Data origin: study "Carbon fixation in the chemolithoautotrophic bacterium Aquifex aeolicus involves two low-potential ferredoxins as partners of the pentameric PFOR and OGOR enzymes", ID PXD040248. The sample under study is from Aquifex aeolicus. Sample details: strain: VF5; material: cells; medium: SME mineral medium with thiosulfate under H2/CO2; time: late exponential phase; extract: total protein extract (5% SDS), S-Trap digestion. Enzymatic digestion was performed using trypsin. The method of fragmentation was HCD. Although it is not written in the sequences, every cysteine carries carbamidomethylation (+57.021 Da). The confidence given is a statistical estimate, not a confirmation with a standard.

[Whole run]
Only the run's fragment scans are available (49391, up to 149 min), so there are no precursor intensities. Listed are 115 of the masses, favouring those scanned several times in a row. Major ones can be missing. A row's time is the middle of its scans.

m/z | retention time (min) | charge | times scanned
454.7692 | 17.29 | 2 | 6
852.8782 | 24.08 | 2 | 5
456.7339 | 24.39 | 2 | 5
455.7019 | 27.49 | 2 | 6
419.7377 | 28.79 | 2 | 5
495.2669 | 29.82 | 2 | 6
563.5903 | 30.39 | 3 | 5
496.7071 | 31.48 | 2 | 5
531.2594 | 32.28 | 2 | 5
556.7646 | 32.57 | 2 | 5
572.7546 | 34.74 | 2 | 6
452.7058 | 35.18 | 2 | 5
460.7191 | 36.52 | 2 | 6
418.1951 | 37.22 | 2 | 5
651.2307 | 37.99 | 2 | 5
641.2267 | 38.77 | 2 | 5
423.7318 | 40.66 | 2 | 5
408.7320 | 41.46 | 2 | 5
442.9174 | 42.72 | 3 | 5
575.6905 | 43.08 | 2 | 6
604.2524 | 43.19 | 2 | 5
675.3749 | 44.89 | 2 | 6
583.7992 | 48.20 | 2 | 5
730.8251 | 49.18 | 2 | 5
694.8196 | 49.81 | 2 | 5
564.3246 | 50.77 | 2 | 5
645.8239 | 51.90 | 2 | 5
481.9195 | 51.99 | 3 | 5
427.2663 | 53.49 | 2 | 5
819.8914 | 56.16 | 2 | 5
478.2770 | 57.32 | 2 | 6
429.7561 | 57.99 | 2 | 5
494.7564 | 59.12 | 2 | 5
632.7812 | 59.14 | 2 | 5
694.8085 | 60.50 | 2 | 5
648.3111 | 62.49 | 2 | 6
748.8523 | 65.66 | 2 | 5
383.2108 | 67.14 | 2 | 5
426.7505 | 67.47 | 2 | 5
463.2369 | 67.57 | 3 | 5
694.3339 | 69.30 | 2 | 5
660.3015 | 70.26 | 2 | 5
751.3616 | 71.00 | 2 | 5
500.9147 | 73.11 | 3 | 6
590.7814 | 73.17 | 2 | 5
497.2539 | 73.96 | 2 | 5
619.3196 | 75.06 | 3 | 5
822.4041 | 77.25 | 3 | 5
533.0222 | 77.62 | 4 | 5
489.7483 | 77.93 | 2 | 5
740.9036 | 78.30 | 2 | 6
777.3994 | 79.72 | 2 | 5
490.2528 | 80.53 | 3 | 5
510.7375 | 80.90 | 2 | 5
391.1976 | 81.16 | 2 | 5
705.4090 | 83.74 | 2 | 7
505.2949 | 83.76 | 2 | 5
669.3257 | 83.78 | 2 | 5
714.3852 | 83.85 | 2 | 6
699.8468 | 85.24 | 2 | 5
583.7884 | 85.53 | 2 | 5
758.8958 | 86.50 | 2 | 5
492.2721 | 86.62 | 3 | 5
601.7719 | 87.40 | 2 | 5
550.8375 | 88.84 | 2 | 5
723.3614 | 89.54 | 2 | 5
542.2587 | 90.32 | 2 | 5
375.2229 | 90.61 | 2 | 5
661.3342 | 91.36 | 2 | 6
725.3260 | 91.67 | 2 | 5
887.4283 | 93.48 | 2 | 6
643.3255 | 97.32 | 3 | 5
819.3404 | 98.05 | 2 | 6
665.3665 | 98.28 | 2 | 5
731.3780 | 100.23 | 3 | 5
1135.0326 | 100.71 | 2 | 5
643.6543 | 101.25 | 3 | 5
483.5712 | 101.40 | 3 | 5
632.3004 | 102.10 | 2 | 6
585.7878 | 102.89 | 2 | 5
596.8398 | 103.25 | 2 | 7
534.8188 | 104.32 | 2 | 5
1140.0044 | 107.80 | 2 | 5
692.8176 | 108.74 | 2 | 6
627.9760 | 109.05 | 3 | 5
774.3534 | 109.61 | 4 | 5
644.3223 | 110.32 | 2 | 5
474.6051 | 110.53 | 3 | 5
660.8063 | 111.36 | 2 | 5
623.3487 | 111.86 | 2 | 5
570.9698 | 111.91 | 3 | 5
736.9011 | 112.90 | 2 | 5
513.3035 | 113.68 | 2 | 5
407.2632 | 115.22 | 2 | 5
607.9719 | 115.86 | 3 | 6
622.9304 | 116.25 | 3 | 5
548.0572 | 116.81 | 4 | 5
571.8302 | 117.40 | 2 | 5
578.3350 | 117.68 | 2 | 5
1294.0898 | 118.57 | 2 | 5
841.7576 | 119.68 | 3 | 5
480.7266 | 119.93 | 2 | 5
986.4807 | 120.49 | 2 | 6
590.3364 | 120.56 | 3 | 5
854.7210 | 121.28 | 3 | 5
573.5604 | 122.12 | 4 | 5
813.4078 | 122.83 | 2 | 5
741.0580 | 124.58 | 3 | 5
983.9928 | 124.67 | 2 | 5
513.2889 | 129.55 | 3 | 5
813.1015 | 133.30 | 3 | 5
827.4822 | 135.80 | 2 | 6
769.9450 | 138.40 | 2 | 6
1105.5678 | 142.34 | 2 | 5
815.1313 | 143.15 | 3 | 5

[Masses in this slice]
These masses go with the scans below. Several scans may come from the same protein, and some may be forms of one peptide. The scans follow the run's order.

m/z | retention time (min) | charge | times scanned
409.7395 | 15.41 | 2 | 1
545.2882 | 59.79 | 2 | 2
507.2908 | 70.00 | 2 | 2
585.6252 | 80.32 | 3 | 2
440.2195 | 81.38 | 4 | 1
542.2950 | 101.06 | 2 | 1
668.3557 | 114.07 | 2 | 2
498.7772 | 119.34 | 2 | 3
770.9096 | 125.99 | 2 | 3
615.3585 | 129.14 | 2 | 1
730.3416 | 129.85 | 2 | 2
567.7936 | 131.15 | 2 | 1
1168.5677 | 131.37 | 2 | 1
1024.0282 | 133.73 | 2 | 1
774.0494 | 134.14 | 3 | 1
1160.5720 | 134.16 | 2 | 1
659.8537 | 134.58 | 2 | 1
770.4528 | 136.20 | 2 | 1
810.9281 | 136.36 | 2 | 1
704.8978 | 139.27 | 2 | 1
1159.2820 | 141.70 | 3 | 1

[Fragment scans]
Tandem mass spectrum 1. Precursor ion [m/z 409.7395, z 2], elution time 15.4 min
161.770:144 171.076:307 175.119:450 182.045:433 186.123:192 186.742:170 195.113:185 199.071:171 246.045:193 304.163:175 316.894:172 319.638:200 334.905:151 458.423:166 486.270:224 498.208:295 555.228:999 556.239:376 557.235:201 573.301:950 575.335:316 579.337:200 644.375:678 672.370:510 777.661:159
Top candidate: SRLESVK [80%]
Source protein: TolC family protein (aq_467, O66768), if the peptide is right
Marked peaks:
161.770 144 ?
171.076 307 ?
175.119 450 ?
182.045 433 ?
186.123 192 ?
186.742 170 ?
195.113 185 ?
199.071 171 ?
246.045 193 ?
304.163 175 ?
316.894 172 ?
319.638 200 ?
334.905 151 ?
458.423 166 ?
486.270 224 b4
498.208 295 ?
555.228 999 ?
556.239 376 ?
557.235 201 ?
573.301 950 b5
575.335 316 y5
579.337 200 ?
644.375 678 a6
672.370 510 b6
777.661 159 ?

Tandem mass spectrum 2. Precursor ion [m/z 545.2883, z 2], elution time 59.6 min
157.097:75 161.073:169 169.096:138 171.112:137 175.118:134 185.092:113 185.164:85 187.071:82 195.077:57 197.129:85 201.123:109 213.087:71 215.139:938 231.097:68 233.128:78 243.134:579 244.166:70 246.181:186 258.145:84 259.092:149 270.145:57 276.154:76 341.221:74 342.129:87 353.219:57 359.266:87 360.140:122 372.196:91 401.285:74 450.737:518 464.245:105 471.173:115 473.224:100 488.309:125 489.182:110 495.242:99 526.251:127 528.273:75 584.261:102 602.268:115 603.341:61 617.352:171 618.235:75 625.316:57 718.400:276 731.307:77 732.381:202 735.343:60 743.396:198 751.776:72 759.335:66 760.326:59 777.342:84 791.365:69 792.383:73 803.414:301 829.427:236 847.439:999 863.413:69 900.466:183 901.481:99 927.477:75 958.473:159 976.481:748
Top candidate: IEETEELVK [99%]
Source protein: Type 2 topoisomerase subunit A (gyrA, O67108)
Marked peaks:
157.097 75 ?
161.073 169 ?
169.096 138 ?
171.112 137 ?
175.118 134 ?
185.092 113 ?
185.164 85 ?
187.071 82 ?
195.077 57 ?
197.129 85 ?
201.123 109 ?
213.087 71 internal ET-18
215.139 938 a2
231.097 68 internal ET
233.128 78 ?
243.134 579 b2
244.166 70 ?
246.181 186 y2
258.145 84 ?
259.092 149 internal EE
270.145 57 ?
276.154 76 ?
341.221 74 ?
342.129 87 internal EET-18
353.219 57 ?
359.266 87 y3
360.140 122 internal EET
372.196 91 ?
401.285 74 ?
450.737 518 ?
464.245 105 ?
471.173 115 ?
473.224 100 b4
488.309 125 y4
489.182 110 internal EETE
495.242 99 ?
526.251 127 ?
528.273 75 ?
584.261 102 b5-18
602.268 115 b5
603.341 61 ?
617.352 171 y5
618.235 75 ?
625.316 57 ?
718.400 276 y6
731.307 77 b6
732.381 202 ?
735.343 60 ?
743.396 198 ?
751.776 72 ?
759.335 66 ?
760.326 59 ?
777.342 84 ?
791.365 69 ?
792.383 73 ?
803.414 301 ?
829.427 236 y7-18
847.439 999 y7
863.413 69 ?
900.466 183 ?
901.481 99 ?
927.477 75 ?
958.473 159 y8-18
976.481 748 y8

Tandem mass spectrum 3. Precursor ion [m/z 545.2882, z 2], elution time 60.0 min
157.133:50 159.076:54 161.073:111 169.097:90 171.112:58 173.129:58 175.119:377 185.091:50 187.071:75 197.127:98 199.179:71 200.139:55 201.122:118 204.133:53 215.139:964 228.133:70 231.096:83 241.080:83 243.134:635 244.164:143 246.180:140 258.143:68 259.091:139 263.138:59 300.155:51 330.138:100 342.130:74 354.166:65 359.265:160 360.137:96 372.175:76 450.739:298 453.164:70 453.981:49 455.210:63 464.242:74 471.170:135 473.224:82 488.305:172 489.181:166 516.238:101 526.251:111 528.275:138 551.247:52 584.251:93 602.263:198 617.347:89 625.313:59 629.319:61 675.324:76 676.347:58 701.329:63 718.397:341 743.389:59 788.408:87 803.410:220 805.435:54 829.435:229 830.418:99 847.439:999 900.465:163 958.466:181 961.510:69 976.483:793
The same precursor as scan 2 and at about the same time. The peaks in common include that scan's b5, y2, y3, y4, y5, y6, y7 and y8.
Top candidate: IEETEELVK [99%]
Source protein: Type 2 topoisomerase subunit A (gyrA, O67108)
Marked peaks:
157.133 50 ?
159.076 54 ?
161.073 111 ?
169.097 90 ?
171.112 58 ?
173.129 58 ?
175.119 377 ?
185.091 50 ?
187.071 75 ?
197.127 98 ?
199.179 71 ?
200.139 55 ?
201.122 118 ?
204.133 53 ?
215.139 964 a2
228.133 70 ?
231.096 83 internal ET
241.080 83 internal EE-18
243.134 635 b2
244.164 143 ?
246.180 140 y2
258.143 68 ?
259.091 139 internal EE
263.138 59 ?
300.155 51 ?
330.138 100 ?
342.130 74 internal EET-18
354.166 65 b3-18
359.265 160 y3
360.137 96 internal EET
372.175 76 b3
450.739 298 ?
453.164 70 ?
453.981 49 ?
455.210 63 b4-18
464.242 74 ?
471.170 135 ?
473.224 82 b4
488.305 172 y4
489.181 166 internal EETE
516.238 101 ?
526.251 111 ?
528.275 138 ?
551.247 52 ?
584.251 93 b5-18
602.263 198 b5
617.347 89 y5
625.313 59 ?
629.319 61 ?
675.324 76 ?
676.347 58 ?
701.329 63 ?
718.397 341 y6
743.389 59 ?
788.408 87 ?
803.410 220 ?
805.435 54 ?
829.435 229 y7-18
830.418 99 y7-17
847.439 999 y7
900.465 163 ?
958.466 181 y8-18
961.510 69 ?
976.483 793 y8

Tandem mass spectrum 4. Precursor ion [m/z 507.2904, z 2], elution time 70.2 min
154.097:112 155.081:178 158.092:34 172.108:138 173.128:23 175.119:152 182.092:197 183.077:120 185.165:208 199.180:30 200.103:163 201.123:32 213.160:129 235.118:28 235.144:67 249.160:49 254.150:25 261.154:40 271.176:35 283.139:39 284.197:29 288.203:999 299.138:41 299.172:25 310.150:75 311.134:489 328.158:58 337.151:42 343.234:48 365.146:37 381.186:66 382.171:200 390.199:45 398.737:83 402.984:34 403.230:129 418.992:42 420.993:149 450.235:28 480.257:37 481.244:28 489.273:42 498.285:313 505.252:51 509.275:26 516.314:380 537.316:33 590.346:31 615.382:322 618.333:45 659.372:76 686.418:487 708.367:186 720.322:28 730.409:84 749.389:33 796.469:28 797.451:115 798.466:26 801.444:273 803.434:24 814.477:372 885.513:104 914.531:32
Top candidate: QAQAVLDLR [99%]
Source protein: Type 2 topoisomerase subunit A (gyrA, O67108)
Marked peaks:
154.097 112 ?
155.081 178 ?
158.092 34 y1-17
172.108 138 a2
173.128 23 ?
175.119 152 y1
182.092 197 b2-18
183.077 120 b2-17
185.165 208 internal VL-28
199.180 30 ?
200.103 163 b2
201.123 32 ?
213.160 129 internal VL
235.118 28 ?
235.144 67 ?
249.160 49 ?
254.150 25 ?
261.154 40 ?
271.176 35 y2-17
283.139 39 ?
284.197 29 internal AVL
288.203 999 y2
299.138 41 ?
299.172 25 internal QAV
310.150 75 b3-18
311.134 489 b3-17
328.158 58 b3
337.151 42 ?
343.234 48 ?
365.146 37 ?
381.186 66 b4-18
382.171 200 b4-17
390.199 45 ?
398.737 83 y7-18^2
402.984 34 ?
403.230 129 y3
418.992 42 ?
420.993 149 ?
450.235 28 ?
480.257 37 b5-18
481.244 28 b5-17
489.273 42 ?
498.285 313 prec-18^2
505.252 51 ?
509.275 26 ?
516.314 380 y4
537.316 33 ?
590.346 31 ?
615.382 322 y5
618.333 45 ?
659.372 76 ?
686.418 487 y6
708.367 186 b7-18
720.322 28 ?
730.409 84 ?
749.389 33 ?
796.469 28 y7-18
797.451 115 y7-17
798.466 26 ?
801.444 273 ?
803.434 24 ?
814.477 372 y7
885.513 104 y8
914.531 32 ?

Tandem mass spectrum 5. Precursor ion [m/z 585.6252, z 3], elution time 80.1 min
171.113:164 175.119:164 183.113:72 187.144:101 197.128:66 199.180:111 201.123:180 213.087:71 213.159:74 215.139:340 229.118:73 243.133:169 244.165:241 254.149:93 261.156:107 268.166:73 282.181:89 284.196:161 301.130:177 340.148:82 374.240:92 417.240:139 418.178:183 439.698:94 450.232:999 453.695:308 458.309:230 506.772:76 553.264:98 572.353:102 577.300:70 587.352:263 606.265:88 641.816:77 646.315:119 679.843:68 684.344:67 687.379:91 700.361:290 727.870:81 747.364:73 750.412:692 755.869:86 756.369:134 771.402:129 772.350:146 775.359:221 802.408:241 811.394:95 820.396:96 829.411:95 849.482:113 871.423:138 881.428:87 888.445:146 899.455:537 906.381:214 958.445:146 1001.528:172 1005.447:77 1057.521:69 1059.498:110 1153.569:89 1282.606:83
Top candidate: YHPHGDQAVYEALVR [99%]
Source protein: Type 2 topoisomerase subunit A (gyrA, O67108)
Marked peaks:
171.113 164 ?
175.119 164 y1
183.113 72 ?
187.144 101 ?
197.128 66 ?
199.180 111 ?
201.123 180 ?
213.087 71 ?
213.159 74 ?
215.139 340 ?
229.118 73 ?
243.133 169 ?
244.165 241 ?
254.149 93 ?
261.156 107 ?
268.166 73 ?
282.181 89 ?
284.196 161 internal ALV
301.130 177 b2
340.148 82 ?
374.240 92 ?
417.240 139 ?
418.178 183 b7^2
439.698 94 ?
450.232 999 ?
453.695 308 b8^2
458.309 230 y4
506.772 76 ?
553.264 98 ?
572.353 102 ?
577.300 70 ?
587.352 263 y5
606.265 88 internal PHGDQA
641.816 77 ?
646.315 119 ?
679.843 68 ?
684.344 67 ?
687.379 91 ?
700.361 290 ?
727.870 81 y13^2
747.364 73 ?
750.412 692 y6
755.869 86 ?
756.369 134 ?
771.402 129 ?
772.350 146 ?
775.359 221 ?
802.408 241 ?
811.394 95 ?
820.396 96 ?
829.411 95 ?
849.482 113 y7
871.423 138 ?
881.428 87 ?
888.445 146 ?
899.455 537 ?
906.381 214 b8
958.445 146 ?
1001.528 172 ?
1005.447 77 b9
1057.521 69 ?
1059.498 110 ?
1153.569 89 ?
1282.606 83 ?

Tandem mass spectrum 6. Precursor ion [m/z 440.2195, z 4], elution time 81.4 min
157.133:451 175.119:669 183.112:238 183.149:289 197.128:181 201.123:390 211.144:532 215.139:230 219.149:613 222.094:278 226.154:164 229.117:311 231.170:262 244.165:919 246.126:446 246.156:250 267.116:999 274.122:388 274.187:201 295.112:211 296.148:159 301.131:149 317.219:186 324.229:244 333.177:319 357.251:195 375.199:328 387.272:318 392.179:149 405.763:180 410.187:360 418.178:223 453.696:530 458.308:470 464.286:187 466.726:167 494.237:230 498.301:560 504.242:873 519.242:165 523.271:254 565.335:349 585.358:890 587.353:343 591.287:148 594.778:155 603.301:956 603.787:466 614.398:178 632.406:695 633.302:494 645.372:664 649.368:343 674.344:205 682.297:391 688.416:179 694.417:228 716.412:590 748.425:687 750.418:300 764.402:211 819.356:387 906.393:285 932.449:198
Top candidate: YHPHGDQAVYEALVR selected as M+3 [85%]
Source protein: Type 2 topoisomerase subunit A (gyrA, O67108)
Marked peaks:
157.133 451 ?
175.119 669 y1
183.112 238 ?
183.149 289 ?
197.128 181 ?
201.123 390 ?
211.144 532 ?
215.139 230 ?
219.149 613 ?
222.094 278 ?
226.154 164 ?
229.117 311 ?
231.170 262 ?
244.165 919 ?
246.126 446 ?
246.156 250 ?
267.116 999 ?
274.122 388 ?
274.187 201 y2
295.112 211 ?
296.148 159 ?
301.131 149 b2
317.219 186 ?
324.229 244 ?
333.177 319 ?
357.251 195 ?
375.199 328 ?
387.272 318 y3
392.179 149 ?
405.763 180 ?
410.187 360 ?
418.178 223 b7^2
453.696 530 b8^2
458.308 470 y4
464.286 187 ?
466.726 167 ?
494.237 230 ?
498.301 560 ?
504.242 873 ?
519.242 165 ?
523.271 254 ?
565.335 349 ?
585.358 890 ?
587.353 343 y5
591.287 148 ?
594.778 155 ?
603.301 956 ?
603.787 466 ?
614.398 178 ?
632.406 695 ?
633.302 494 ?
645.372 664 ?
649.368 343 ?
674.344 205 ?
682.297 391 ?
688.416 179 ?
694.417 228 ?
716.412 590 ?
748.425 687 ?
750.418 300 y6
764.402 211 ?
819.356 387 ?
906.393 285 b8
932.449 198 ?

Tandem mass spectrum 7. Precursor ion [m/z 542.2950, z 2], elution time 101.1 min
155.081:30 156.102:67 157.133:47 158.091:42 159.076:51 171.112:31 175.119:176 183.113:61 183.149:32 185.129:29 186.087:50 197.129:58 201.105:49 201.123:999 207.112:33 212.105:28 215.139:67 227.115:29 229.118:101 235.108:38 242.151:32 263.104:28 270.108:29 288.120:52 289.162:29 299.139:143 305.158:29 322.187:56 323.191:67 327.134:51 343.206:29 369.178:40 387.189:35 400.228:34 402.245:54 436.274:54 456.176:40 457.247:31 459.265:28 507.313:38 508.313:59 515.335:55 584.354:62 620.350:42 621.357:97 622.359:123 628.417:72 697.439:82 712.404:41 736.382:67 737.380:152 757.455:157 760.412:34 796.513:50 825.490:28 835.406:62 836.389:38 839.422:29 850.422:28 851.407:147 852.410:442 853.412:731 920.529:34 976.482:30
Top candidate: YYELLINR [99%]
Source protein: TolC family protein (aq_467, O66768)
Marked peaks:
155.081 30 ?
156.102 67 ?
157.133 47 ?
158.091 42 y1-17
159.076 51 ?
171.112 31 ?
175.119 176 y1
183.113 61 ?
183.149 32 ?
185.129 29 ?
186.087 50 ?
197.129 58 ?
201.105 49 ?
201.123 999 ?
207.112 33 ?
212.105 28 ?
215.139 67 ?
227.115 29 ?
229.118 101 ?
235.108 38 ?
242.151 32 ?
263.104 28 ?
270.108 29 ?
288.120 52 ?
289.162 29 y2
299.139 143 a2
305.158 29 ?
322.187 56 ?
323.191 67 ?
327.134 51 b2
343.206 29 ?
369.178 40 ?
387.189 35 ?
400.228 34 ?
402.245 54 y3
436.274 54 ?
456.176 40 b3
457.247 31 ?
459.265 28 ?
507.313 38 ?
508.313 59 ?
515.335 55 y4
584.354 62 ?
620.350 42 ?
621.357 97 ?
622.359 123 ?
628.417 72 y5
697.439 82 ?
712.404 41 ?
736.382 67 ?
737.380 152 ?
757.455 157 y6
760.412 34 ?
796.513 50 ?
825.490 28 ?
835.406 62 ?
836.389 38 ?
839.422 29 ?
850.422 28 ?
851.407 147 ?
852.410 442 ?
853.412 731 ?
920.529 34 ?
976.482 30 ?

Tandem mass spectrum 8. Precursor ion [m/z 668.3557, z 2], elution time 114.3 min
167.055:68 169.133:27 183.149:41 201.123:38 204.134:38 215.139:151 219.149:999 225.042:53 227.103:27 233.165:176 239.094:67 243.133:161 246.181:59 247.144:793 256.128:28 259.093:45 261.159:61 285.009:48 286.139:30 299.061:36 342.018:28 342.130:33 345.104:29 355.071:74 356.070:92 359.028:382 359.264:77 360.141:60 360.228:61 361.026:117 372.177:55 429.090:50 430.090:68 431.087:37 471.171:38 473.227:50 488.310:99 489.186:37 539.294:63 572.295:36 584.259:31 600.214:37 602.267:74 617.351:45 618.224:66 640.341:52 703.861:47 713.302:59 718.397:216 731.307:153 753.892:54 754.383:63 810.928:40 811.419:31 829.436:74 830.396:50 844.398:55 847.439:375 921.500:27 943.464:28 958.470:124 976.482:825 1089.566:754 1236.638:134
Relative to scan 2, the neutral mass is about 246.13 Da heavier. The peaks in common include scan 2's y2, y3, y4, y5, y6, y7 and y8.
Top candidate: VFIEETEELVK [99%]
Source protein: Type 2 topoisomerase subunit A (gyrA, O67108)
Marked peaks:
167.055 68 ?
169.133 27 ?
183.149 41 ?
201.123 38 ?
204.134 38 ?
215.139 151 internal IE-28
219.149 999 a2
225.042 53 ?
227.103 27 ?
233.165 176 internal FI-28
239.094 67 ?
243.133 161 internal IE
246.181 59 y2
247.144 793 b2
256.128 28 ?
259.093 45 internal EE
261.159 61 internal FI
285.009 48 ?
286.139 30 ?
299.061 36 ?
342.018 28 ?
342.130 33 internal EET-18
345.104 29 ?
355.071 74 ?
356.070 92 ?
359.028 382 ?
359.264 77 y3
360.141 60 internal EET
360.228 61 b3
361.026 117 ?
372.177 55 internal IEE
429.090 50 ?
430.090 68 ?
431.087 37 ?
471.171 38 ?
473.227 50 internal IEET
488.310 99 y4
489.186 37 internal EETE
539.294 63 ?
572.295 36 ?
584.259 31 ?
600.214 37 ?
602.267 74 ?
617.351 45 y5
618.224 66 ?
640.341 52 ?
703.861 47 ?
713.302 59 ?
718.397 216 y6
731.307 153 ?
753.892 54 ?
754.383 63 ?
810.928 40 ?
811.419 31 ?
829.436 74 y7-18
830.396 50 b7-18
844.398 55 ?
847.439 375 y7
921.500 27 ?
943.464 28 ?
958.470 124 y8-18
976.482 825 y8
1089.566 754 y9
1236.638 134 y10

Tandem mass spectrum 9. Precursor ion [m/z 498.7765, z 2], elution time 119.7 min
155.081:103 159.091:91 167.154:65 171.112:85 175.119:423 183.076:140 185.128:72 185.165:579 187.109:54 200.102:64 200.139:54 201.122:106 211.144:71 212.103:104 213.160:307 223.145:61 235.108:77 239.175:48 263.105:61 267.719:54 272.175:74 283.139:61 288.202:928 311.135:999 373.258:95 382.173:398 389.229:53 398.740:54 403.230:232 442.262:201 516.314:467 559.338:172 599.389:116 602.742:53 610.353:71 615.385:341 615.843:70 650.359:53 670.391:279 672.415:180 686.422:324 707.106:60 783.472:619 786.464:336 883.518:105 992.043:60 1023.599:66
Against scan 4, this peptide measures about 17.03 Da lighter. Recurring here: that scan's y1, y2, y3, y4, y5 and y6. Shifted by that mass: scan 4's b2 to 183.08, b3 to 311.14.
Top candidate: [-17.0265]-QAQAVLDLR [99%]
Source protein: Type 2 topoisomerase subunit A (gyrA, O67108)
Marked peaks:
155.081 103 a2
159.091 91 ?
167.154 65 ?
171.112 85 internal AV
175.119 423 y1
183.076 140 b2
185.128 72 ?
185.165 579 internal VL-28
187.109 54 ?
200.102 64 internal AQ
200.139 54 ?
201.122 106 ?
211.144 71 ?
212.103 104 ?
213.160 307 internal VL
223.145 61 ?
235.108 77 ?
239.175 48 ?
263.105 61 ?
267.719 54 ?
272.175 74 ?
283.139 61 a3
288.202 928 y2
311.135 999 b3
373.258 95 ?
382.173 398 b4
389.229 53 ?
398.740 54 y7-18^2
403.230 232 y3
442.262 201 ?
516.314 467 y4
559.338 172 ?
599.389 116 ?
602.742 53 ?
610.353 71 ?
615.385 341 y5
615.843 70 ?
650.359 53 ?
670.391 279 ?
672.415 180 ?
686.422 324 y6
707.106 60 ?
783.472 619 ?
786.464 336 ?
883.518 105 ?
992.043 60 ?
1023.599 66 ?

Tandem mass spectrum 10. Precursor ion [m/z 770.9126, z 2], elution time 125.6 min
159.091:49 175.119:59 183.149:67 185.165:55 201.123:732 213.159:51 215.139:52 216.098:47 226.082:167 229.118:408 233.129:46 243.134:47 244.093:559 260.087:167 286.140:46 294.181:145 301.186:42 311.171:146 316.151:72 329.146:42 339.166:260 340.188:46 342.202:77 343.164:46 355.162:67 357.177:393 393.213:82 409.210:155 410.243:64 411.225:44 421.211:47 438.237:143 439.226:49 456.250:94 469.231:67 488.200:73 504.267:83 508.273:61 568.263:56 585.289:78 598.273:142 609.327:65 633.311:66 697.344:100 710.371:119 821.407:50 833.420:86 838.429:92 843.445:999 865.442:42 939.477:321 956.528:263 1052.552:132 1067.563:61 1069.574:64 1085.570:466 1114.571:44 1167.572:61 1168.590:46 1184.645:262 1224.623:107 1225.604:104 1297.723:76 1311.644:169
Top candidate: ENLVEIPIEEEVK [99%]
Source protein: Type 2 topoisomerase subunit A (gyrA, O67108)
Marked peaks:
159.091 49 ?
175.119 59 ?
183.149 67 ?
185.165 55 internal LV-28
201.123 732 internal VE-28
213.159 51 internal LV
215.139 52 internal EI-28
216.098 47 a2
226.082 167 b2-18
229.118 408 internal VE
233.129 46 ?
243.134 47 internal EI
244.093 559 b2
260.087 167 ?
286.140 46 ?
294.181 145 ?
301.186 42 ?
311.171 146 ?
316.151 72 ?
329.146 42 ?
339.166 260 b3-18
340.188 46 internal EIP
342.202 77 internal LVE
343.164 46 ?
355.162 67 ?
357.177 393 b3
393.213 82 ?
409.210 155 ?
410.243 64 ?
411.225 44 ?
421.211 47 ?
438.237 143 b4-18
439.226 49 ?
456.250 94 b4
469.231 67 internal PIEE
488.200 73 ?
504.267 83 y4
508.273 61 ?
568.263 56 b5-17
585.289 78 b5
598.273 142 internal PIEEE
609.327 65 ?
633.311 66 y5
697.344 100 internal PIEEEV
710.371 119 ?
821.407 50 ?
833.420 86 ?
838.429 92 ?
843.445 999 y7
865.442 42 ?
939.477 321 ?
956.528 263 y8
1052.552 132 ?
1067.563 61 y9-18
1069.574 64 ?
1085.570 466 y9
1114.571 44 ?
1167.572 61 ?
1168.590 46 ?
1184.645 262 y10
1224.623 107 ?
1225.604 104 ?
1297.723 76 y11
1311.644 169 ?

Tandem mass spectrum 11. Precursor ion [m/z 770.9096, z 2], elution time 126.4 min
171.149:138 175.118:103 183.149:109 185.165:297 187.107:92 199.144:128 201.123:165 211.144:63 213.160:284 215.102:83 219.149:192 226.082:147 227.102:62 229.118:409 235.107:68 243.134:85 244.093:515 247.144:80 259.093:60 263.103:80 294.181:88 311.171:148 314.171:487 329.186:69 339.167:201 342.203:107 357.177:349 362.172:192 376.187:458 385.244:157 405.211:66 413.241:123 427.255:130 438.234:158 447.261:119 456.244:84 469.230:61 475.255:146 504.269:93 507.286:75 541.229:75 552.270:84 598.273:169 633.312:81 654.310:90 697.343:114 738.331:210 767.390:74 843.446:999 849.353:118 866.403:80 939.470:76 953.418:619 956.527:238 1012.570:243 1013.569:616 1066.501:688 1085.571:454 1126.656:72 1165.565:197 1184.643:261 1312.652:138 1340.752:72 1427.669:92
The same precursor as scan 10. Shared peaks include scan 10's b3, b4, y4, y5, y7, y8, y9 and y10.
Top candidate: ENLVEIPIEEEVK [99%]
Source protein: Type 2 topoisomerase subunit A (gyrA, O67108)
Marked peaks:
171.149 138 ?
175.118 103 ?
183.149 109 ?
185.165 297 ?
187.107 92 ?
199.144 128 ?
201.123 165 ?
211.144 63 ?
213.160 284 ?
215.102 83 ?
219.149 192 ?
226.082 147 b2-18
227.102 62 ?
229.118 409 ?
235.107 68 ?
243.134 85 ?
244.093 515 b2
247.144 80 ?
259.093 60 ?
263.103 80 ?
294.181 88 ?
311.171 148 ?
314.171 487 ?
329.186 69 a3
339.167 201 b3-18
342.203 107 internal LVE
357.177 349 b3
362.172 192 ?
376.187 458 ?
385.244 157 ?
405.211 66 ?
413.241 123 ?
427.255 130 ?
438.234 158 b4-18
447.261 119 ?
456.244 84 b4
469.230 61 internal PIEE
475.255 146 ?
504.269 93 y4
507.286 75 ?
541.229 75 ?
552.270 84 ?
598.273 169 internal PIEEE
633.312 81 y5
654.310 90 ?
697.343 114 internal PIEEEV
738.331 210 ?
767.390 74 ?
843.446 999 y7
849.353 118 ?
866.403 80 ?
939.470 76 ?
953.418 619 ?
956.527 238 y8
1012.570 243 ?
1013.569 616 ?
1066.501 688 ?
1085.571 454 y9
1126.656 72 ?
1165.565 197 ?
1184.643 261 y10
1312.652 138 ?
1340.752 72 ?
1427.669 92 ?
Further peaks fit a co-eluting peptide: IDFVLSQGEEEFK (2+, m/z 770.88): b2 229.12, y2 294.18, b3 376.19, b4 475.26, y4 552.27, y6 738.33, y8 953.42, y9 1066.50, y12 1427.67

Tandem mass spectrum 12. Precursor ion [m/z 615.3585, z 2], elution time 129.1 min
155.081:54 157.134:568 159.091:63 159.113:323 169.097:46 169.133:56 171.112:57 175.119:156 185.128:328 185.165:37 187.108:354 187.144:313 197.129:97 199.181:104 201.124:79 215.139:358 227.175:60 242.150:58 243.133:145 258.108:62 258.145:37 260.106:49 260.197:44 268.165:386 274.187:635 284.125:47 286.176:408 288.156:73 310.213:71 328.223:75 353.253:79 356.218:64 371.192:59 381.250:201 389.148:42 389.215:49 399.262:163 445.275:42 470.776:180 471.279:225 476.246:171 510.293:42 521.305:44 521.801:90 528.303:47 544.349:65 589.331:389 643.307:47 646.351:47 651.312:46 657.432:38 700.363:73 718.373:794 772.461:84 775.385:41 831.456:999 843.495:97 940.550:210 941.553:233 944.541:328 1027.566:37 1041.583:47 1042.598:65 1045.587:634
Top candidate: AITLLELSDVR [99%]
Source protein: TolC family protein (aq_467, O66768)
Marked peaks:
155.081 54 ?
157.134 568 a2
159.091 63 ?
159.113 323 ?
169.097 46 ?
169.133 56 ?
171.112 57 ?
175.119 156 y1
185.128 328 b2
185.165 37 ?
187.108 354 ?
187.144 313 internal IT-28
197.129 97 internal IT-18
199.181 104 internal LL-28
201.124 79 internal LS
215.139 358 internal IT
227.175 60 internal LL
242.150 58 ?
243.133 145 internal LE
258.108 62 ?
258.145 37 ?
260.106 49 ?
260.197 44 ?
268.165 386 b3-18
274.187 635 y2
284.125 47 ?
286.176 408 b3
288.156 73 ?
310.213 71 internal ITL-18
328.223 75 internal ITL
353.253 79 ?
356.218 64 internal LLE
371.192 59 ?
381.250 201 b4-18
389.148 42 ?
389.215 49 y3
399.262 163 b4
445.275 42 ?
470.776 180 ?
471.279 225 ?
476.246 171 y4
510.293 42 ?
521.305 44 ?
521.801 90 ?
528.303 47 ?
544.349 65 ?
589.331 389 y5
643.307 47 ?
646.351 47 ?
651.312 46 ?
657.432 38 ?
700.363 73 y6-18
718.373 794 y6
772.461 84 ?
775.385 41 ?
831.456 999 y7
843.495 97 ?
940.550 210 ?
941.553 233 ?
944.541 328 y8
1027.566 37 ?
1041.583 47 ?
1042.598 65 ?
1045.587 634 y9

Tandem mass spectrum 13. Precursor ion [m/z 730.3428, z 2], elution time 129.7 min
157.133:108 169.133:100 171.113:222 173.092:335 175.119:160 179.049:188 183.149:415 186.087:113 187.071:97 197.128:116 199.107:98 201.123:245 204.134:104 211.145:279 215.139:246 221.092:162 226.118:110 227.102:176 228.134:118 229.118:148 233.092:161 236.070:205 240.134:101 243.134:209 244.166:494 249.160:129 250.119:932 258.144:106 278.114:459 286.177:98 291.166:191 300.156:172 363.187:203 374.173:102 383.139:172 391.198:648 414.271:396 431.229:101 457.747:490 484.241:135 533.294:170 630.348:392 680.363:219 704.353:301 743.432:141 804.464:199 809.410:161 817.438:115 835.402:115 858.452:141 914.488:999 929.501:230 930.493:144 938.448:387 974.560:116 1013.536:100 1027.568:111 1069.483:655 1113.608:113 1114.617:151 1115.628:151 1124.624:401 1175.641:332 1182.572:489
Top candidate: NYLMEEFGLSEK [99%]
Source protein: Type 2 topoisomerase subunit A (gyrA, O67108)
Marked peaks:
157.133 108 ?
169.133 100 ?
171.113 222 ?
173.092 335 ?
175.119 160 ?
179.049 188 ?
183.149 415 ?
186.087 113 ?
187.071 97 ?
197.128 116 ?
199.107 98 ?
201.123 245 ?
204.134 104 ?
211.145 279 ?
215.139 246 ?
221.092 162 ?
226.118 110 ?
227.102 176 ?
228.134 118 ?
229.118 148 ?
233.092 161 ?
236.070 205 ?
240.134 101 ?
243.134 209 ?
244.166 494 ?
249.160 129 ?
250.119 932 a2
258.144 106 y2-18
278.114 459 b2
286.177 98 ?
291.166 191 ?
300.156 172 ?
363.187 203 y3
374.173 102 b3-17
383.139 172 ?
391.198 648 b3
414.271 396 ?
431.229 101 ?
457.747 490 ?
484.241 135 ?
533.294 170 y5
630.348 392 ?
680.363 219 y6
704.353 301 ?
743.432 141 ?
804.464 199 ?
809.410 161 y7
817.438 115 ?
835.402 115 ?
858.452 141 ?
914.488 999 ?
929.501 230 ?
930.493 144 ?
938.448 387 y8
974.560 116 ?
1013.536 100 ?
1027.568 111 ?
1069.483 655 y9
1113.608 113 ?
1114.617 151 ?
1115.628 151 ?
1124.624 401 ?
1175.641 332 ?
1182.572 489 y10
Further peaks fit a co-eluting peptide: YGLPLPLGCNVVR (2+, m/z 729.40): y1 175.12, b2 221.09, b4 431.23, y6 704.35, y7 817.44, y8 914.49, y9 1027.57, y10 1124.62

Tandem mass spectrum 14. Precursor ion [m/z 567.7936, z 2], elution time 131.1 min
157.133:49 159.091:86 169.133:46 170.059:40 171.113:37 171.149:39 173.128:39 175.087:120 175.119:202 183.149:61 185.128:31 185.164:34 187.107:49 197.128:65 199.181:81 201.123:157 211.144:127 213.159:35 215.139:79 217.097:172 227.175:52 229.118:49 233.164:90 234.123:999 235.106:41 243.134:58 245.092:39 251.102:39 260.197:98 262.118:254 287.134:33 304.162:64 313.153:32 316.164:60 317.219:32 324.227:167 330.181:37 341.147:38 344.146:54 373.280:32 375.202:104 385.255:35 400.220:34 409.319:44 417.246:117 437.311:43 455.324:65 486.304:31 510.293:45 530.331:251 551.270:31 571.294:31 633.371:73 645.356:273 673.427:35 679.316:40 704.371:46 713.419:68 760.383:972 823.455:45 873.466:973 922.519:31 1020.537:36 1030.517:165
Top candidate: NFIDDIIER [99%]
Source protein: Type 2 topoisomerase subunit A (gyrA, O67108)
Marked peaks:
157.133 49 ?
159.091 86 ?
169.133 46 ?
170.059 40 ?
171.113 37 ?
171.149 39 ?
173.128 39 ?
175.087 120 ?
175.119 202 y1
183.149 61 ?
185.128 31 ?
185.164 34 ?
187.107 49 ?
197.128 65 ?
199.181 81 internal II-28
201.123 157 internal ID-28
211.144 127 ?
213.159 35 ?
215.139 79 internal IE-28
217.097 172 ?
227.175 52 internal II
229.118 49 internal ID
233.164 90 ?
234.123 999 a2
235.106 41 ?
243.134 58 internal IE
245.092 39 b2-17
251.102 39 ?
260.197 98 ?
262.118 254 b2
287.134 33 y2-17
304.162 64 y2
313.153 32 ?
316.164 60 ?
317.219 32 ?
324.227 167 ?
330.181 37 ?
341.147 38 ?
344.146 54 internal IDD
373.280 32 ?
375.202 104 b3
385.255 35 ?
400.220 34 y3-17
409.319 44 ?
417.246 117 y3
437.311 43 ?
455.324 65 ?
486.304 31 ?
510.293 45 ?
530.331 251 y4
551.270 31 ?
571.294 31 ?
633.371 73 ?
645.356 273 y5
673.427 35 ?
679.316 40 ?
704.371 46 ?
713.419 68 ?
760.383 972 y6
823.455 45 ?
873.466 973 y7
922.519 31 ?
1020.537 36 y8
1030.517 165 ?

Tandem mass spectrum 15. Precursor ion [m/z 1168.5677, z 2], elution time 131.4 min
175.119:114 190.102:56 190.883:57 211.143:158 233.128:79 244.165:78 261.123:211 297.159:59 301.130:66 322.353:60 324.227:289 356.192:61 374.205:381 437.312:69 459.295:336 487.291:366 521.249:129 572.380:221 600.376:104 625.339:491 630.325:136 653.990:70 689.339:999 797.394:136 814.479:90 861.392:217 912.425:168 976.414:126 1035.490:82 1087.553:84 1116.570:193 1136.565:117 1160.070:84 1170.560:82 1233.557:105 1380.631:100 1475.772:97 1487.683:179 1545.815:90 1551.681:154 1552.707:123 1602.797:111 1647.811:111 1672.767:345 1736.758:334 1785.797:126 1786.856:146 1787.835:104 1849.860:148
Top candidate: YPLIIGQGNFGSIDGDPAAQM[+15.9949]R [99%]
Source protein: Type 2 topoisomerase subunit A (gyrA, O67108)
Marked peaks:
175.119 114 y1
190.102 56 ?
190.883 57 ?
211.143 158 internal PL
233.128 79 a2
244.165 78 ?
261.123 211 b2
297.159 59 ?
301.130 66 ?
322.353 60 ?
324.227 289 internal PLI
356.192 61 b3-18
374.205 381 b3
437.312 69 internal PLII
459.295 336 a4
487.291 366 b4
521.249 129 y4
572.380 221 a5
600.376 104 b5
625.339 491 y6-64
630.325 136 ?
653.990 70 ?
689.339 999 y6
797.394 136 y8-64
814.479 90 ?
861.392 217 y8
912.425 168 ?
976.414 126 y9
1035.490 82 ?
1087.553 84 ?
1116.570 193 ?
1136.565 117 prec-64^2
1160.070 84 prec-17^2
1170.560 82 ?
1233.557 105 y12
1380.631 100 y13
1475.772 97 b14
1487.683 179 y15-64
1545.815 90 ?
1551.681 154 y15
1552.707 123 ?
1602.797 111 ?
1647.811 111 b16
1672.767 345 y17-64
1736.758 334 y17
1785.797 126 ?
1786.856 146 ?
1787.835 104 ?
1849.860 148 y18

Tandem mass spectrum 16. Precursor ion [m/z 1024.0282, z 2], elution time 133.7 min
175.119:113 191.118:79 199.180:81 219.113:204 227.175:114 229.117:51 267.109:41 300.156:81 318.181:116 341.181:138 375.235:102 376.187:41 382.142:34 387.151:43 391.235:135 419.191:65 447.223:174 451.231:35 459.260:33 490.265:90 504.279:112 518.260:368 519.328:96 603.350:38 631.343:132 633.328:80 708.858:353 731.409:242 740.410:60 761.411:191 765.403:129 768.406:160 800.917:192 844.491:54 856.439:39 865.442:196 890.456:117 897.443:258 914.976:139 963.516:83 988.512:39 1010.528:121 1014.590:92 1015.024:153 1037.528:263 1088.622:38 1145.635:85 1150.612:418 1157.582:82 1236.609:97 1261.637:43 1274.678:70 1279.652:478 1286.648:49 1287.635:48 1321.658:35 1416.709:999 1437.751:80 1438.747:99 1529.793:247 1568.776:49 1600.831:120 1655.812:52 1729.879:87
Top candidate: ILYSMYEMGLLPDKPFK selected as M+2 [90%]
Source protein: Type 2 topoisomerase subunit A (gyrA, O67108)
Marked peaks:
175.119 113 ?
191.118 79 ?
199.180 81 a2
219.113 204 ?
227.175 114 b2
229.117 51 ?
267.109 41 ?
300.156 81 ?
318.181 116 ?
341.181 138 ?
375.235 102 ?
376.187 41 ?
382.142 34 ?
387.151 43 ?
391.235 135 y3
419.191 65 ?
447.223 174 ?
451.231 35 ?
459.260 33 b4-18
490.265 90 ?
504.279 112 ?
518.260 368 ?
519.328 96 y4
603.350 38 ?
631.343 132 ?
633.328 80 ?
708.858 353 ?
731.409 242 y6
740.410 60 ?
761.411 191 ?
765.403 129 ?
768.406 160 ?
800.917 192 ?
844.491 54 y7
856.439 39 ?
865.442 196 ?
890.456 117 ?
897.443 258 ?
914.976 139 ?
963.516 83 ?
988.512 39 ?
1010.528 121 ?
1014.590 92 y9
1015.024 153 ?
1037.528 263 ?
1088.622 38 ?
1145.635 85 y10
1150.612 418 ?
1157.582 82 ?
1236.609 97 ?
1261.637 43 ?
1274.678 70 y11
1279.652 478 ?
1286.648 49 ?
1287.635 48 ?
1321.658 35 ?
1416.709 999 ?
1437.751 80 y12
1438.747 99 y12 isotope
1529.793 247 ?
1568.776 49 y13
1600.831 120 ?
1655.812 52 y14
1729.879 87 ?

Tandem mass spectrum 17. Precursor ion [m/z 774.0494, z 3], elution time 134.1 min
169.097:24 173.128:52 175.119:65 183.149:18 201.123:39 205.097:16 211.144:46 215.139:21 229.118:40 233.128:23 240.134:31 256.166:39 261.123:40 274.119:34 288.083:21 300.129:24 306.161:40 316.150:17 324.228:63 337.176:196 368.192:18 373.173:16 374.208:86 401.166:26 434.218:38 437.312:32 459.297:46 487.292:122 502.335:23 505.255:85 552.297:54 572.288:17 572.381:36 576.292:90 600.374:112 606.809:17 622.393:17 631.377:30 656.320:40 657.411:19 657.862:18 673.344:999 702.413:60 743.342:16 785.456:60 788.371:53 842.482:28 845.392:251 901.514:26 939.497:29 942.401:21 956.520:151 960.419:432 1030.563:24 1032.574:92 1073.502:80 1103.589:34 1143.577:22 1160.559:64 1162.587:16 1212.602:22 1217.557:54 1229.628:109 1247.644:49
Compared with scan 15, this peptide measures about 15.99 Da lighter. Recurring here: scan 15's b2, b3, b4, b5 and y1. Shifted by that mass: scan 15's y4 to 505.26, y6 to 673.34, y8 to 845.39, y9 to 960.42, y12 to 1217.56.
Top candidate: YPLIIGQGNFGSIDGDPAAQMR [99%]
Source protein: Type 2 topoisomerase subunit A (gyrA, O67108)
Marked peaks:
169.097 24 internal PA
173.128 52 internal SI-28
175.119 65 y1
183.149 18 internal PL-28
201.123 39 internal SI
205.097 16 internal FG
211.144 46 internal PL
215.139 21 ?
229.118 40 internal ID
233.128 23 a2
240.134 31 internal PAA
256.166 39 ?
261.123 40 b2
274.119 34 ?
288.083 21 internal DGD
300.129 24 internal QGN
306.161 40 y2
316.150 17 internal SID
324.228 63 internal PLI
337.176 196 y6^2
368.192 18 internal PAAQ
373.173 16 internal GSID
374.208 86 b3
401.166 26 internal IDGD
434.218 38 y3
437.312 32 internal PLII
459.297 46 a4
487.292 122 b4
502.335 23 ?
505.255 85 y4
552.297 54 ?
572.288 17 ?
572.381 36 a5
576.292 90 y5
600.374 112 b5
606.809 17 ?
622.393 17 internal PLIIGQ
631.377 30 ?
656.320 40 y6-17
657.411 19 ?
657.862 18 ?
673.344 999 y6
702.413 60 ?
743.342 16 ?
785.456 60 b7
788.371 53 y7
842.482 28 b8
845.392 251 y8
901.514 26 ?
939.497 29 b9-17
942.401 21 y9-18
956.520 151 b9
960.419 432 y9
1030.563 24 ?
1032.574 92 ?
1073.502 80 y10
1103.589 34 b10
1143.577 22 b11-17
1160.559 64 ?
1162.587 16 ?
1212.602 22 ?
1217.557 54 y12
1229.628 109 b12-18
1247.644 49 b12

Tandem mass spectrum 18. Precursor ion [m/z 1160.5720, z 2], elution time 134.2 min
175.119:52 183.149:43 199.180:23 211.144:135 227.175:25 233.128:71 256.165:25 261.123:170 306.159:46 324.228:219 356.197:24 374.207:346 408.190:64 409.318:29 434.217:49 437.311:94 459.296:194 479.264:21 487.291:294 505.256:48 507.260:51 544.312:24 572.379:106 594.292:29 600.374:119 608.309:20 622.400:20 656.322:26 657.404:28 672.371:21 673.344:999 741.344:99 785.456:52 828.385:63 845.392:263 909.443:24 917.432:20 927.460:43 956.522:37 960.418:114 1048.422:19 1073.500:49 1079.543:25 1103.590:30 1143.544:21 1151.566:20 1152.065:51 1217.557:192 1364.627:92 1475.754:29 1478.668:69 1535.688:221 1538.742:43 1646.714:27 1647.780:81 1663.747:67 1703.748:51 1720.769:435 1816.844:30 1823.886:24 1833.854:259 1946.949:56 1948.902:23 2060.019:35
The same neutral mass as scan 17, at another charge and at about the same time. Shared peaks include that scan's y2, y3, y4, y6, y8, y9, y10 and y12.
Top candidate: YPLIIGQGNFGSIDGDPAAQMR [99%]
Source protein: Type 2 topoisomerase subunit A (gyrA, O67108)
Marked peaks:
175.119 52 y1
183.149 43 internal PL-28
199.180 23 internal LI-28
211.144 135 internal PL
227.175 25 internal LI
233.128 71 a2
256.165 25 ?
261.123 170 b2
306.159 46 y2
324.228 219 internal PLI
356.197 24 b3-18
374.207 346 b3
408.190 64 ?
409.318 29 ?
434.217 49 y3
437.311 94 internal PLII
459.296 194 a4
479.264 21 ?
487.291 294 b4
505.256 48 y4
507.260 51 ?
544.312 24 ?
572.379 106 a5
594.292 29 ?
600.374 119 b5
608.309 20 ?
622.400 20 ?
656.322 26 y6-17
657.404 28 ?
672.371 21 ?
673.344 999 y6
741.344 99 ?
785.456 52 b7
828.385 63 ?
845.392 263 y8
909.443 24 ?
917.432 20 y18^2
927.460 43 ?
956.522 37 b9
960.418 114 y9
1048.422 19 ?
1073.500 49 y10
1079.543 25 ?
1103.590 30 b10
1143.544 21 ?
1151.566 20 prec-18^2
1152.065 51 prec-17^2
1217.557 192 y12
1364.627 92 y13
1475.754 29 b14
1478.668 69 y14
1535.688 221 y15
1538.742 43 ?
1646.714 27 y16-17
1647.780 81 ?
1663.747 67 y16
1703.748 51 y17-17
1720.769 435 y17
1816.844 30 ?
1823.886 24 ?
1833.854 259 y18
1946.949 56 y19
1948.902 23 ?
2060.019 35 y20

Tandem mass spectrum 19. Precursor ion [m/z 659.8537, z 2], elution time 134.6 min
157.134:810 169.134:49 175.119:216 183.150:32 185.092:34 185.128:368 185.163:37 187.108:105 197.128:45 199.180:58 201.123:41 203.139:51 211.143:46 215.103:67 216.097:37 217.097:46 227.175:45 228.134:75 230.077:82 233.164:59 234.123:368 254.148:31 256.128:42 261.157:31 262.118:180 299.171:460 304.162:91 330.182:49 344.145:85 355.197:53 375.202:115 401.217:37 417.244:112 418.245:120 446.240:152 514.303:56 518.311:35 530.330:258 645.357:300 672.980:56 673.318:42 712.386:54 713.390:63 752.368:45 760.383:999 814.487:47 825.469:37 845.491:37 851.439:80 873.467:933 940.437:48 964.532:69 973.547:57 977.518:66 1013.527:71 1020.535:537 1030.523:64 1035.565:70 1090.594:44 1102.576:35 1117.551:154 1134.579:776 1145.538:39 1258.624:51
Relative to scan 14, this peptide measures about 184.12 Da heavier. Recurring here: that scan's y1, y2, y3, y4, y5, y6, y7 and y8. Shifted by that mass: scan 14's b2 to 446.24 (b4 here).
Top candidate: AINFIDDIIER [99%]
Source protein: Type 2 topoisomerase subunit A (gyrA, O67108)
Marked peaks:
157.134 810 a2
169.134 49 ?
175.119 216 y1
183.150 32 ?
185.092 34 ?
185.128 368 b2
185.163 37 ?
187.108 105 ?
197.128 45 ?
199.180 58 internal II-28
201.123 41 ?
203.139 51 ?
211.143 46 ?
215.103 67 ?
216.097 37 ?
217.097 46 ?
227.175 45 internal II
228.134 75 internal IN
230.077 82 ?
233.164 59 ?
234.123 368 internal NF-28
254.148 31 ?
256.128 42 ?
261.157 31 ?
262.118 180 internal NF
299.171 460 b3
304.162 91 y2
330.182 49 ?
344.145 85 internal IDD
355.197 53 ?
375.202 115 internal INF
401.217 37 ?
417.244 112 y3
418.245 120 a4
446.240 152 b4
514.303 56 ?
518.311 35 ?
530.330 258 y4
645.357 300 y5
672.980 56 ?
673.318 42 ?
712.386 54 ?
713.390 63 ?
752.368 45 ?
760.383 999 y6
814.487 47 ?
825.469 37 ?
845.491 37 ?
851.439 80 ?
873.467 933 y7
940.437 48 ?
964.532 69 ?
973.547 57 ?
977.518 66 ?
1013.527 71 ?
1020.535 537 y8
1030.523 64 ?
1035.565 70 ?
1090.594 44 ?
1102.576 35 ?
1117.551 154 y9-17
1134.579 776 y9
1145.538 39 ?
1258.624 51 ?

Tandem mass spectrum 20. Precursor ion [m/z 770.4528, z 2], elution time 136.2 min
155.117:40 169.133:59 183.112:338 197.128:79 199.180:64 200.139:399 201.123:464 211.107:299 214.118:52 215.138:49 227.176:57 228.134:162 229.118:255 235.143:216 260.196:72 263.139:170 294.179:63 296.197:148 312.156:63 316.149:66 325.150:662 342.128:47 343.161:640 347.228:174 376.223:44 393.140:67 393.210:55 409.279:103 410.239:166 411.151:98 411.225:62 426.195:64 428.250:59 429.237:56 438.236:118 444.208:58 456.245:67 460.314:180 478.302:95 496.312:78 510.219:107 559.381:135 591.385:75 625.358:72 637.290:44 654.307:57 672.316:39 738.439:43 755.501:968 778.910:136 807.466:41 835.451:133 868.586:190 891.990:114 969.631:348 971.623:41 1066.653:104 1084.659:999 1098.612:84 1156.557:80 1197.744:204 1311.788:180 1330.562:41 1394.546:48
Top candidate: EVNIDTLPVVLSIK [99%]
Source protein: TolC family protein (aq_467, O66768)
Marked peaks:
155.117 40 ?
169.133 59 internal PV-28
183.112 338 ?
197.128 79 internal PV
199.180 64 ?
200.139 399 internal NI-28
201.123 464 a2
211.107 299 b2-18
214.118 52 internal VN
215.138 49 internal TL
227.176 57 ?
228.134 162 internal NI
229.118 255 b2
235.143 216 ?
260.196 72 y2
263.139 170 ?
294.179 63 ?
296.197 148 internal PVV
312.156 63 ?
316.149 66 ?
325.150 662 b3-18
342.128 47 ?
343.161 640 b3
347.228 174 y3
376.223 44 ?
393.140 67 ?
393.210 55 ?
409.279 103 internal LPVV
410.239 166 ?
411.151 98 ?
411.225 62 ?
426.195 64 ?
428.250 59 a4
429.237 56 ?
438.236 118 b4-18
444.208 58 internal NIDT
456.245 67 b4
460.314 180 y4
478.302 95 ?
496.312 78 internal PVVLS
510.219 107 ?
559.381 135 y5
591.385 75 ?
625.358 72 ?
637.290 44 ?
654.307 57 b6-18
672.316 39 b6
738.439 43 ?
755.501 968 y7
778.910 136 ?
807.466 41 ?
835.451 133 ?
868.586 190 y8
891.990 114 ?
969.631 348 y9
971.623 41 ?
1066.653 104 y10-18
1084.659 999 y10
1098.612 84 ?
1156.557 80 ?
1197.744 204 y11
1311.788 180 y12
1330.562 41 ?
1394.546 48 ?

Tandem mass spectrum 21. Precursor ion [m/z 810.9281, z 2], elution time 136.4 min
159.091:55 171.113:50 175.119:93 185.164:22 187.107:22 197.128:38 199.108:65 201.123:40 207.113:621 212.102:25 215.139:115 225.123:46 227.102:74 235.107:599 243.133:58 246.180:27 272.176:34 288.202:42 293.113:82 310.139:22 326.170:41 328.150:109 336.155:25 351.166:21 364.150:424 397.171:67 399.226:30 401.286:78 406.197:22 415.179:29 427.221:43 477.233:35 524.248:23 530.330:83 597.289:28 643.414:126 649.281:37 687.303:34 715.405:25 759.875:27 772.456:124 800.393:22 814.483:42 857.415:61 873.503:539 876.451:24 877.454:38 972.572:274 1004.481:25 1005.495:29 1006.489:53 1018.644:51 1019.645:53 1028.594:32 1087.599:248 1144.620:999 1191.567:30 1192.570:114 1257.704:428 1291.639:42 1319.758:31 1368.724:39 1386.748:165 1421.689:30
Top candidate: AYELGDVTELELLR [99%]
Source protein: TolC family protein (aq_467, O66768)
Marked peaks:
159.091 55 ?
171.113 50 internal LG
175.119 93 y1
185.164 22 ?
187.107 22 ?
197.128 38 ?
199.108 65 ?
201.123 40 internal VT
207.113 621 a2
212.102 25 ?
215.139 115 internal EL-28
225.123 46 internal EL-18
227.102 74 ?
235.107 599 b2
243.133 58 internal EL
246.180 27 ?
272.176 34 ?
288.202 42 y2
293.113 82 internal YE
310.139 22 ?
326.170 41 ?
328.150 109 ?
336.155 25 a3
351.166 21 ?
364.150 424 b3
397.171 67 ?
399.226 30 ?
401.286 78 y3
406.197 22 internal YEL
415.179 29 internal ELGD
427.221 43 ?
477.233 35 b4
524.248 23 ?
530.330 83 y4
597.289 28 ?
643.414 126 y5
649.281 37 b6
687.303 34 ?
715.405 25 ?
759.875 27 ?
772.456 124 y6
800.393 22 ?
814.483 42 ?
857.415 61 ?
873.503 539 y7
876.451 24 ?
877.454 38 ?
972.572 274 y8
1004.481 25 ?
1005.495 29 ?
1006.489 53 ?
1018.644 51 ?
1019.645 53 ?
1028.594 32 ?
1087.599 248 y9
1144.620 999 y10
1191.567 30 ?
1192.570 114 ?
1257.704 428 y11
1291.639 42 ?
1319.758 31 ?
1368.724 39 y12-18
1386.748 165 y12
1421.689 30 ?
Further peaks fit a co-eluting peptide: TPEVWECLEEVVK (2+, m/z 809.39): b2 199.11, y2 246.18, b3 328.15, b4 427.22, y7 876.45, y8 1005.50, y9 1191.57

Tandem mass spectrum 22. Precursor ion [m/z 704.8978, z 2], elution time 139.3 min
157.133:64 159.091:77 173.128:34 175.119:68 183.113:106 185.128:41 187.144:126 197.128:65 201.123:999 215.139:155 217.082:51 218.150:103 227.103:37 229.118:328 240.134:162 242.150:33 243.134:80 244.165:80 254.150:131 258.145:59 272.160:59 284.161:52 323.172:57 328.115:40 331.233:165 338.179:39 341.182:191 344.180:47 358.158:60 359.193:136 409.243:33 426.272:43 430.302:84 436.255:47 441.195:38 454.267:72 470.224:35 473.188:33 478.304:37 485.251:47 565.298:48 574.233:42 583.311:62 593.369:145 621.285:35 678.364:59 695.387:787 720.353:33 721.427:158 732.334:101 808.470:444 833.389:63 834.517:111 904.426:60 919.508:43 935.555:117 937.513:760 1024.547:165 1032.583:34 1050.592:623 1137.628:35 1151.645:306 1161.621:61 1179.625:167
Top candidate: GSLTLELPLFYR [99%]
Source protein: TolC family protein (aq_467, O66768)
Marked peaks:
157.133 64 ?
159.091 77 ?
173.128 34 internal SL-28
175.119 68 y1
183.113 106 internal SL-18
185.128 41 ?
187.144 126 internal LT-28
197.128 65 internal LT-18
201.123 999 internal SL
215.139 155 internal LT
217.082 51 ?
218.150 103 ?
227.103 37 ?
229.118 328 ?
240.134 162 b3-18
242.150 33 ?
243.134 80 internal LE
244.165 80 ?
254.150 131 ?
258.145 59 b3
272.160 59 ?
284.161 52 ?
323.172 57 ?
328.115 40 ?
331.233 165 ?
338.179 39 y2
341.182 191 b4-18
344.180 47 internal TLE
358.158 60 ?
359.193 136 b4
409.243 33 ?
426.272 43 ?
430.302 84 ?
436.255 47 ?
441.195 38 ?
454.267 72 b5-18
470.224 35 ?
473.188 33 ?
478.304 37 ?
485.251 47 y3
565.298 48 ?
574.233 42 ?
583.311 62 b6-18
593.369 145 ?
621.285 35 ?
678.364 59 y5-17
695.387 787 y5
720.353 33 ?
721.427 158 ?
732.334 101 ?
808.470 444 y6
833.389 63 ?
834.517 111 ?
904.426 60 ?
919.508 43 y7-18
935.555 117 ?
937.513 760 y7
1024.547 165 ?
1032.583 34 y8-18
1050.592 623 y8
1137.628 35 ?
1151.645 306 y9
1161.621 61 ?
1179.625 167 ?
Further peaks fit a co-eluting peptide: DLEDTLQYVLAK (2+, m/z 704.37): y2 218.15, b2 229.12, y3 331.23, b3 358.16, y4 430.30, b4 473.19, b5 574.23, y5 593.37, y6 721.43, y8 935.56, y10 1179.63

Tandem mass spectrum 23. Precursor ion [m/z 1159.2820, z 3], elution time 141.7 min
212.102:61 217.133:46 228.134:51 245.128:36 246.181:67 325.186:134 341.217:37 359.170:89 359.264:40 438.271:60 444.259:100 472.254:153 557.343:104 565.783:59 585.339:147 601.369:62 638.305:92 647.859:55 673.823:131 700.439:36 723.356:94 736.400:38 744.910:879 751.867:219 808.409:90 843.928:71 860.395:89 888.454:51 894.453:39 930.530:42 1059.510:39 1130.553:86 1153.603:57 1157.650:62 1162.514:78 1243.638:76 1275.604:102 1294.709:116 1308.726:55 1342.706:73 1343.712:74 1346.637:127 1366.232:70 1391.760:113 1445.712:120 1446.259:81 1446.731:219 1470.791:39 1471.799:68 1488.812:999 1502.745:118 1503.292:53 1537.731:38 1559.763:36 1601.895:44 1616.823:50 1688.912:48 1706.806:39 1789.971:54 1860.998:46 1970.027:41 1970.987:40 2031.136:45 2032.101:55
Top candidate: FPNLLCN[+0.9840]GTSGIAVGLATSIPPHNLTEVGNALVK [55%] / PFNLLCN[+0.9840]GTSGIAVGLATSIPPHNLTEVGNALVK [45%]
Source protein: Type 2 topoisomerase subunit A (gyrA, O67108), if the peptide is right
Marked peaks (best match):
212.102 61 internal PN
217.133 46 a2
228.134 51 internal NL
245.128 36 b2
246.181 67 y2
325.186 134 internal PNL
341.217 37 internal NLL
359.170 89 b3
359.264 40 y3
438.271 60 internal PNLL
444.259 100 a4
472.254 153 b4
557.343 104 a5
565.783 59 ?
585.339 147 b5
601.369 62 y6
638.305 92 ?
647.859 55 y12^2
673.823 131 ?
700.439 36 y7
723.356 94 ?
736.400 38 y14-17^2
744.910 879 y14^2
751.867 219 ?
808.409 90 ?
843.928 71 ?
860.395 89 b7
888.454 51 ?
894.453 39 ?
930.530 42 y9
1059.510 39 ?
1130.553 86 ?
1153.603 57 prec-17^3
1157.650 62 y11
1162.514 78 b11
1243.638 76 ?
1275.604 102 b12
1294.709 116 y12
1308.726 55 y27^2
1342.706 73 ?
1343.712 74 ?
1346.637 127 b13
1366.232 70 y28^2
1391.760 113 y13
1445.712 120 b14
1446.259 81 y29^2
1446.731 219 ?
1470.791 39 y14-18
1471.799 68 y14-17
1488.812 999 y14
1502.745 118 ?
1503.292 53 ?
1537.731 38 ?
1559.763 36 ?
1601.895 44 y15
1616.823 50 ?
1688.912 48 y16
1706.806 39 ?
1789.971 54 y17
1860.998 46 y18
1970.027 41 ?
1970.987 40 b20-17
2031.136 45 y20
2032.101 55 ?

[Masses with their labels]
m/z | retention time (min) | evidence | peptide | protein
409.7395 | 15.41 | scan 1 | SRLESVK (uncertain) | TolC family protein (O66768), if the peptide is right
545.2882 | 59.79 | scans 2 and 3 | IEETEELVK | gyrA
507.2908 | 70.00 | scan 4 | QAQAVLDLR | gyrA
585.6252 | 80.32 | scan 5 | YHPHGDQAVYEALVR | gyrA
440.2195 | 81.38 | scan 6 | YHPHGDQAVYEALVR selected as M+3 | gyrA
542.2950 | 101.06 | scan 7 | YYELLINR | TolC family protein (O66768)
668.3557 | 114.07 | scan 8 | VFIEETEELVK | gyrA
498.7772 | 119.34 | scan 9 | [-17.0265]-QAQAVLDLR | gyrA
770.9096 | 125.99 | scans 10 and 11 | ENLVEIPIEEEVK | gyrA
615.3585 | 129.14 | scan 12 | AITLLELSDVR | TolC family protein (O66768)
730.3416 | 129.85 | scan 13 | NYLMEEFGLSEK | gyrA
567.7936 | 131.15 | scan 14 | NFIDDIIER | gyrA
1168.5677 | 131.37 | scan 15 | YPLIIGQGNFGSIDGDPAAQM[+15.9949]R | gyrA
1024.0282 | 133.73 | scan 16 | ILYSMYEMGLLPDKPFK selected as M+2 | gyrA
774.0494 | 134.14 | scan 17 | YPLIIGQGNFGSIDGDPAAQMR | gyrA
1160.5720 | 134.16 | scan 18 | YPLIIGQGNFGSIDGDPAAQMR | gyrA
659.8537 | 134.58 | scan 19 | AINFIDDIIER | gyrA
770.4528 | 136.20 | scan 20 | EVNIDTLPVVLSIK | TolC family protein (O66768)
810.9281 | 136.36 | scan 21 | AYELGDVTELELLR | TolC family protein (O66768)
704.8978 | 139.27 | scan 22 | GSLTLELPLFYR | TolC family protein (O66768)
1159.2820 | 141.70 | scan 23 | FPNLLCN[+0.9840]GTSGIAVGLATSIPPHNLTEVGNALVK (uncertain) | gyrA, if the peptide is right

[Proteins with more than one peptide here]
- Scans 2, 3, 4, 5, 6, 8, 9, 10, 11, 13, 14, 15, 16, 17, 18 and 19: 10 peptides of Type 2 topoisomerase subunit A (gyrA, O67108). These scans cover residues 5-17, 47-63, 76-90, 99-120, 384-394, 406-426 and 465-475 of its 769 residues. Scan 23 may belong here too.
- Scans 7, 12, 20, 21 and 22: 5 peptides of TolC family protein (aq_467, O66768). These scans cover residues 22-35, 84-97, 136-147, 217-227 and 230-237 of its 259 residues. Scan 1 may belong here too.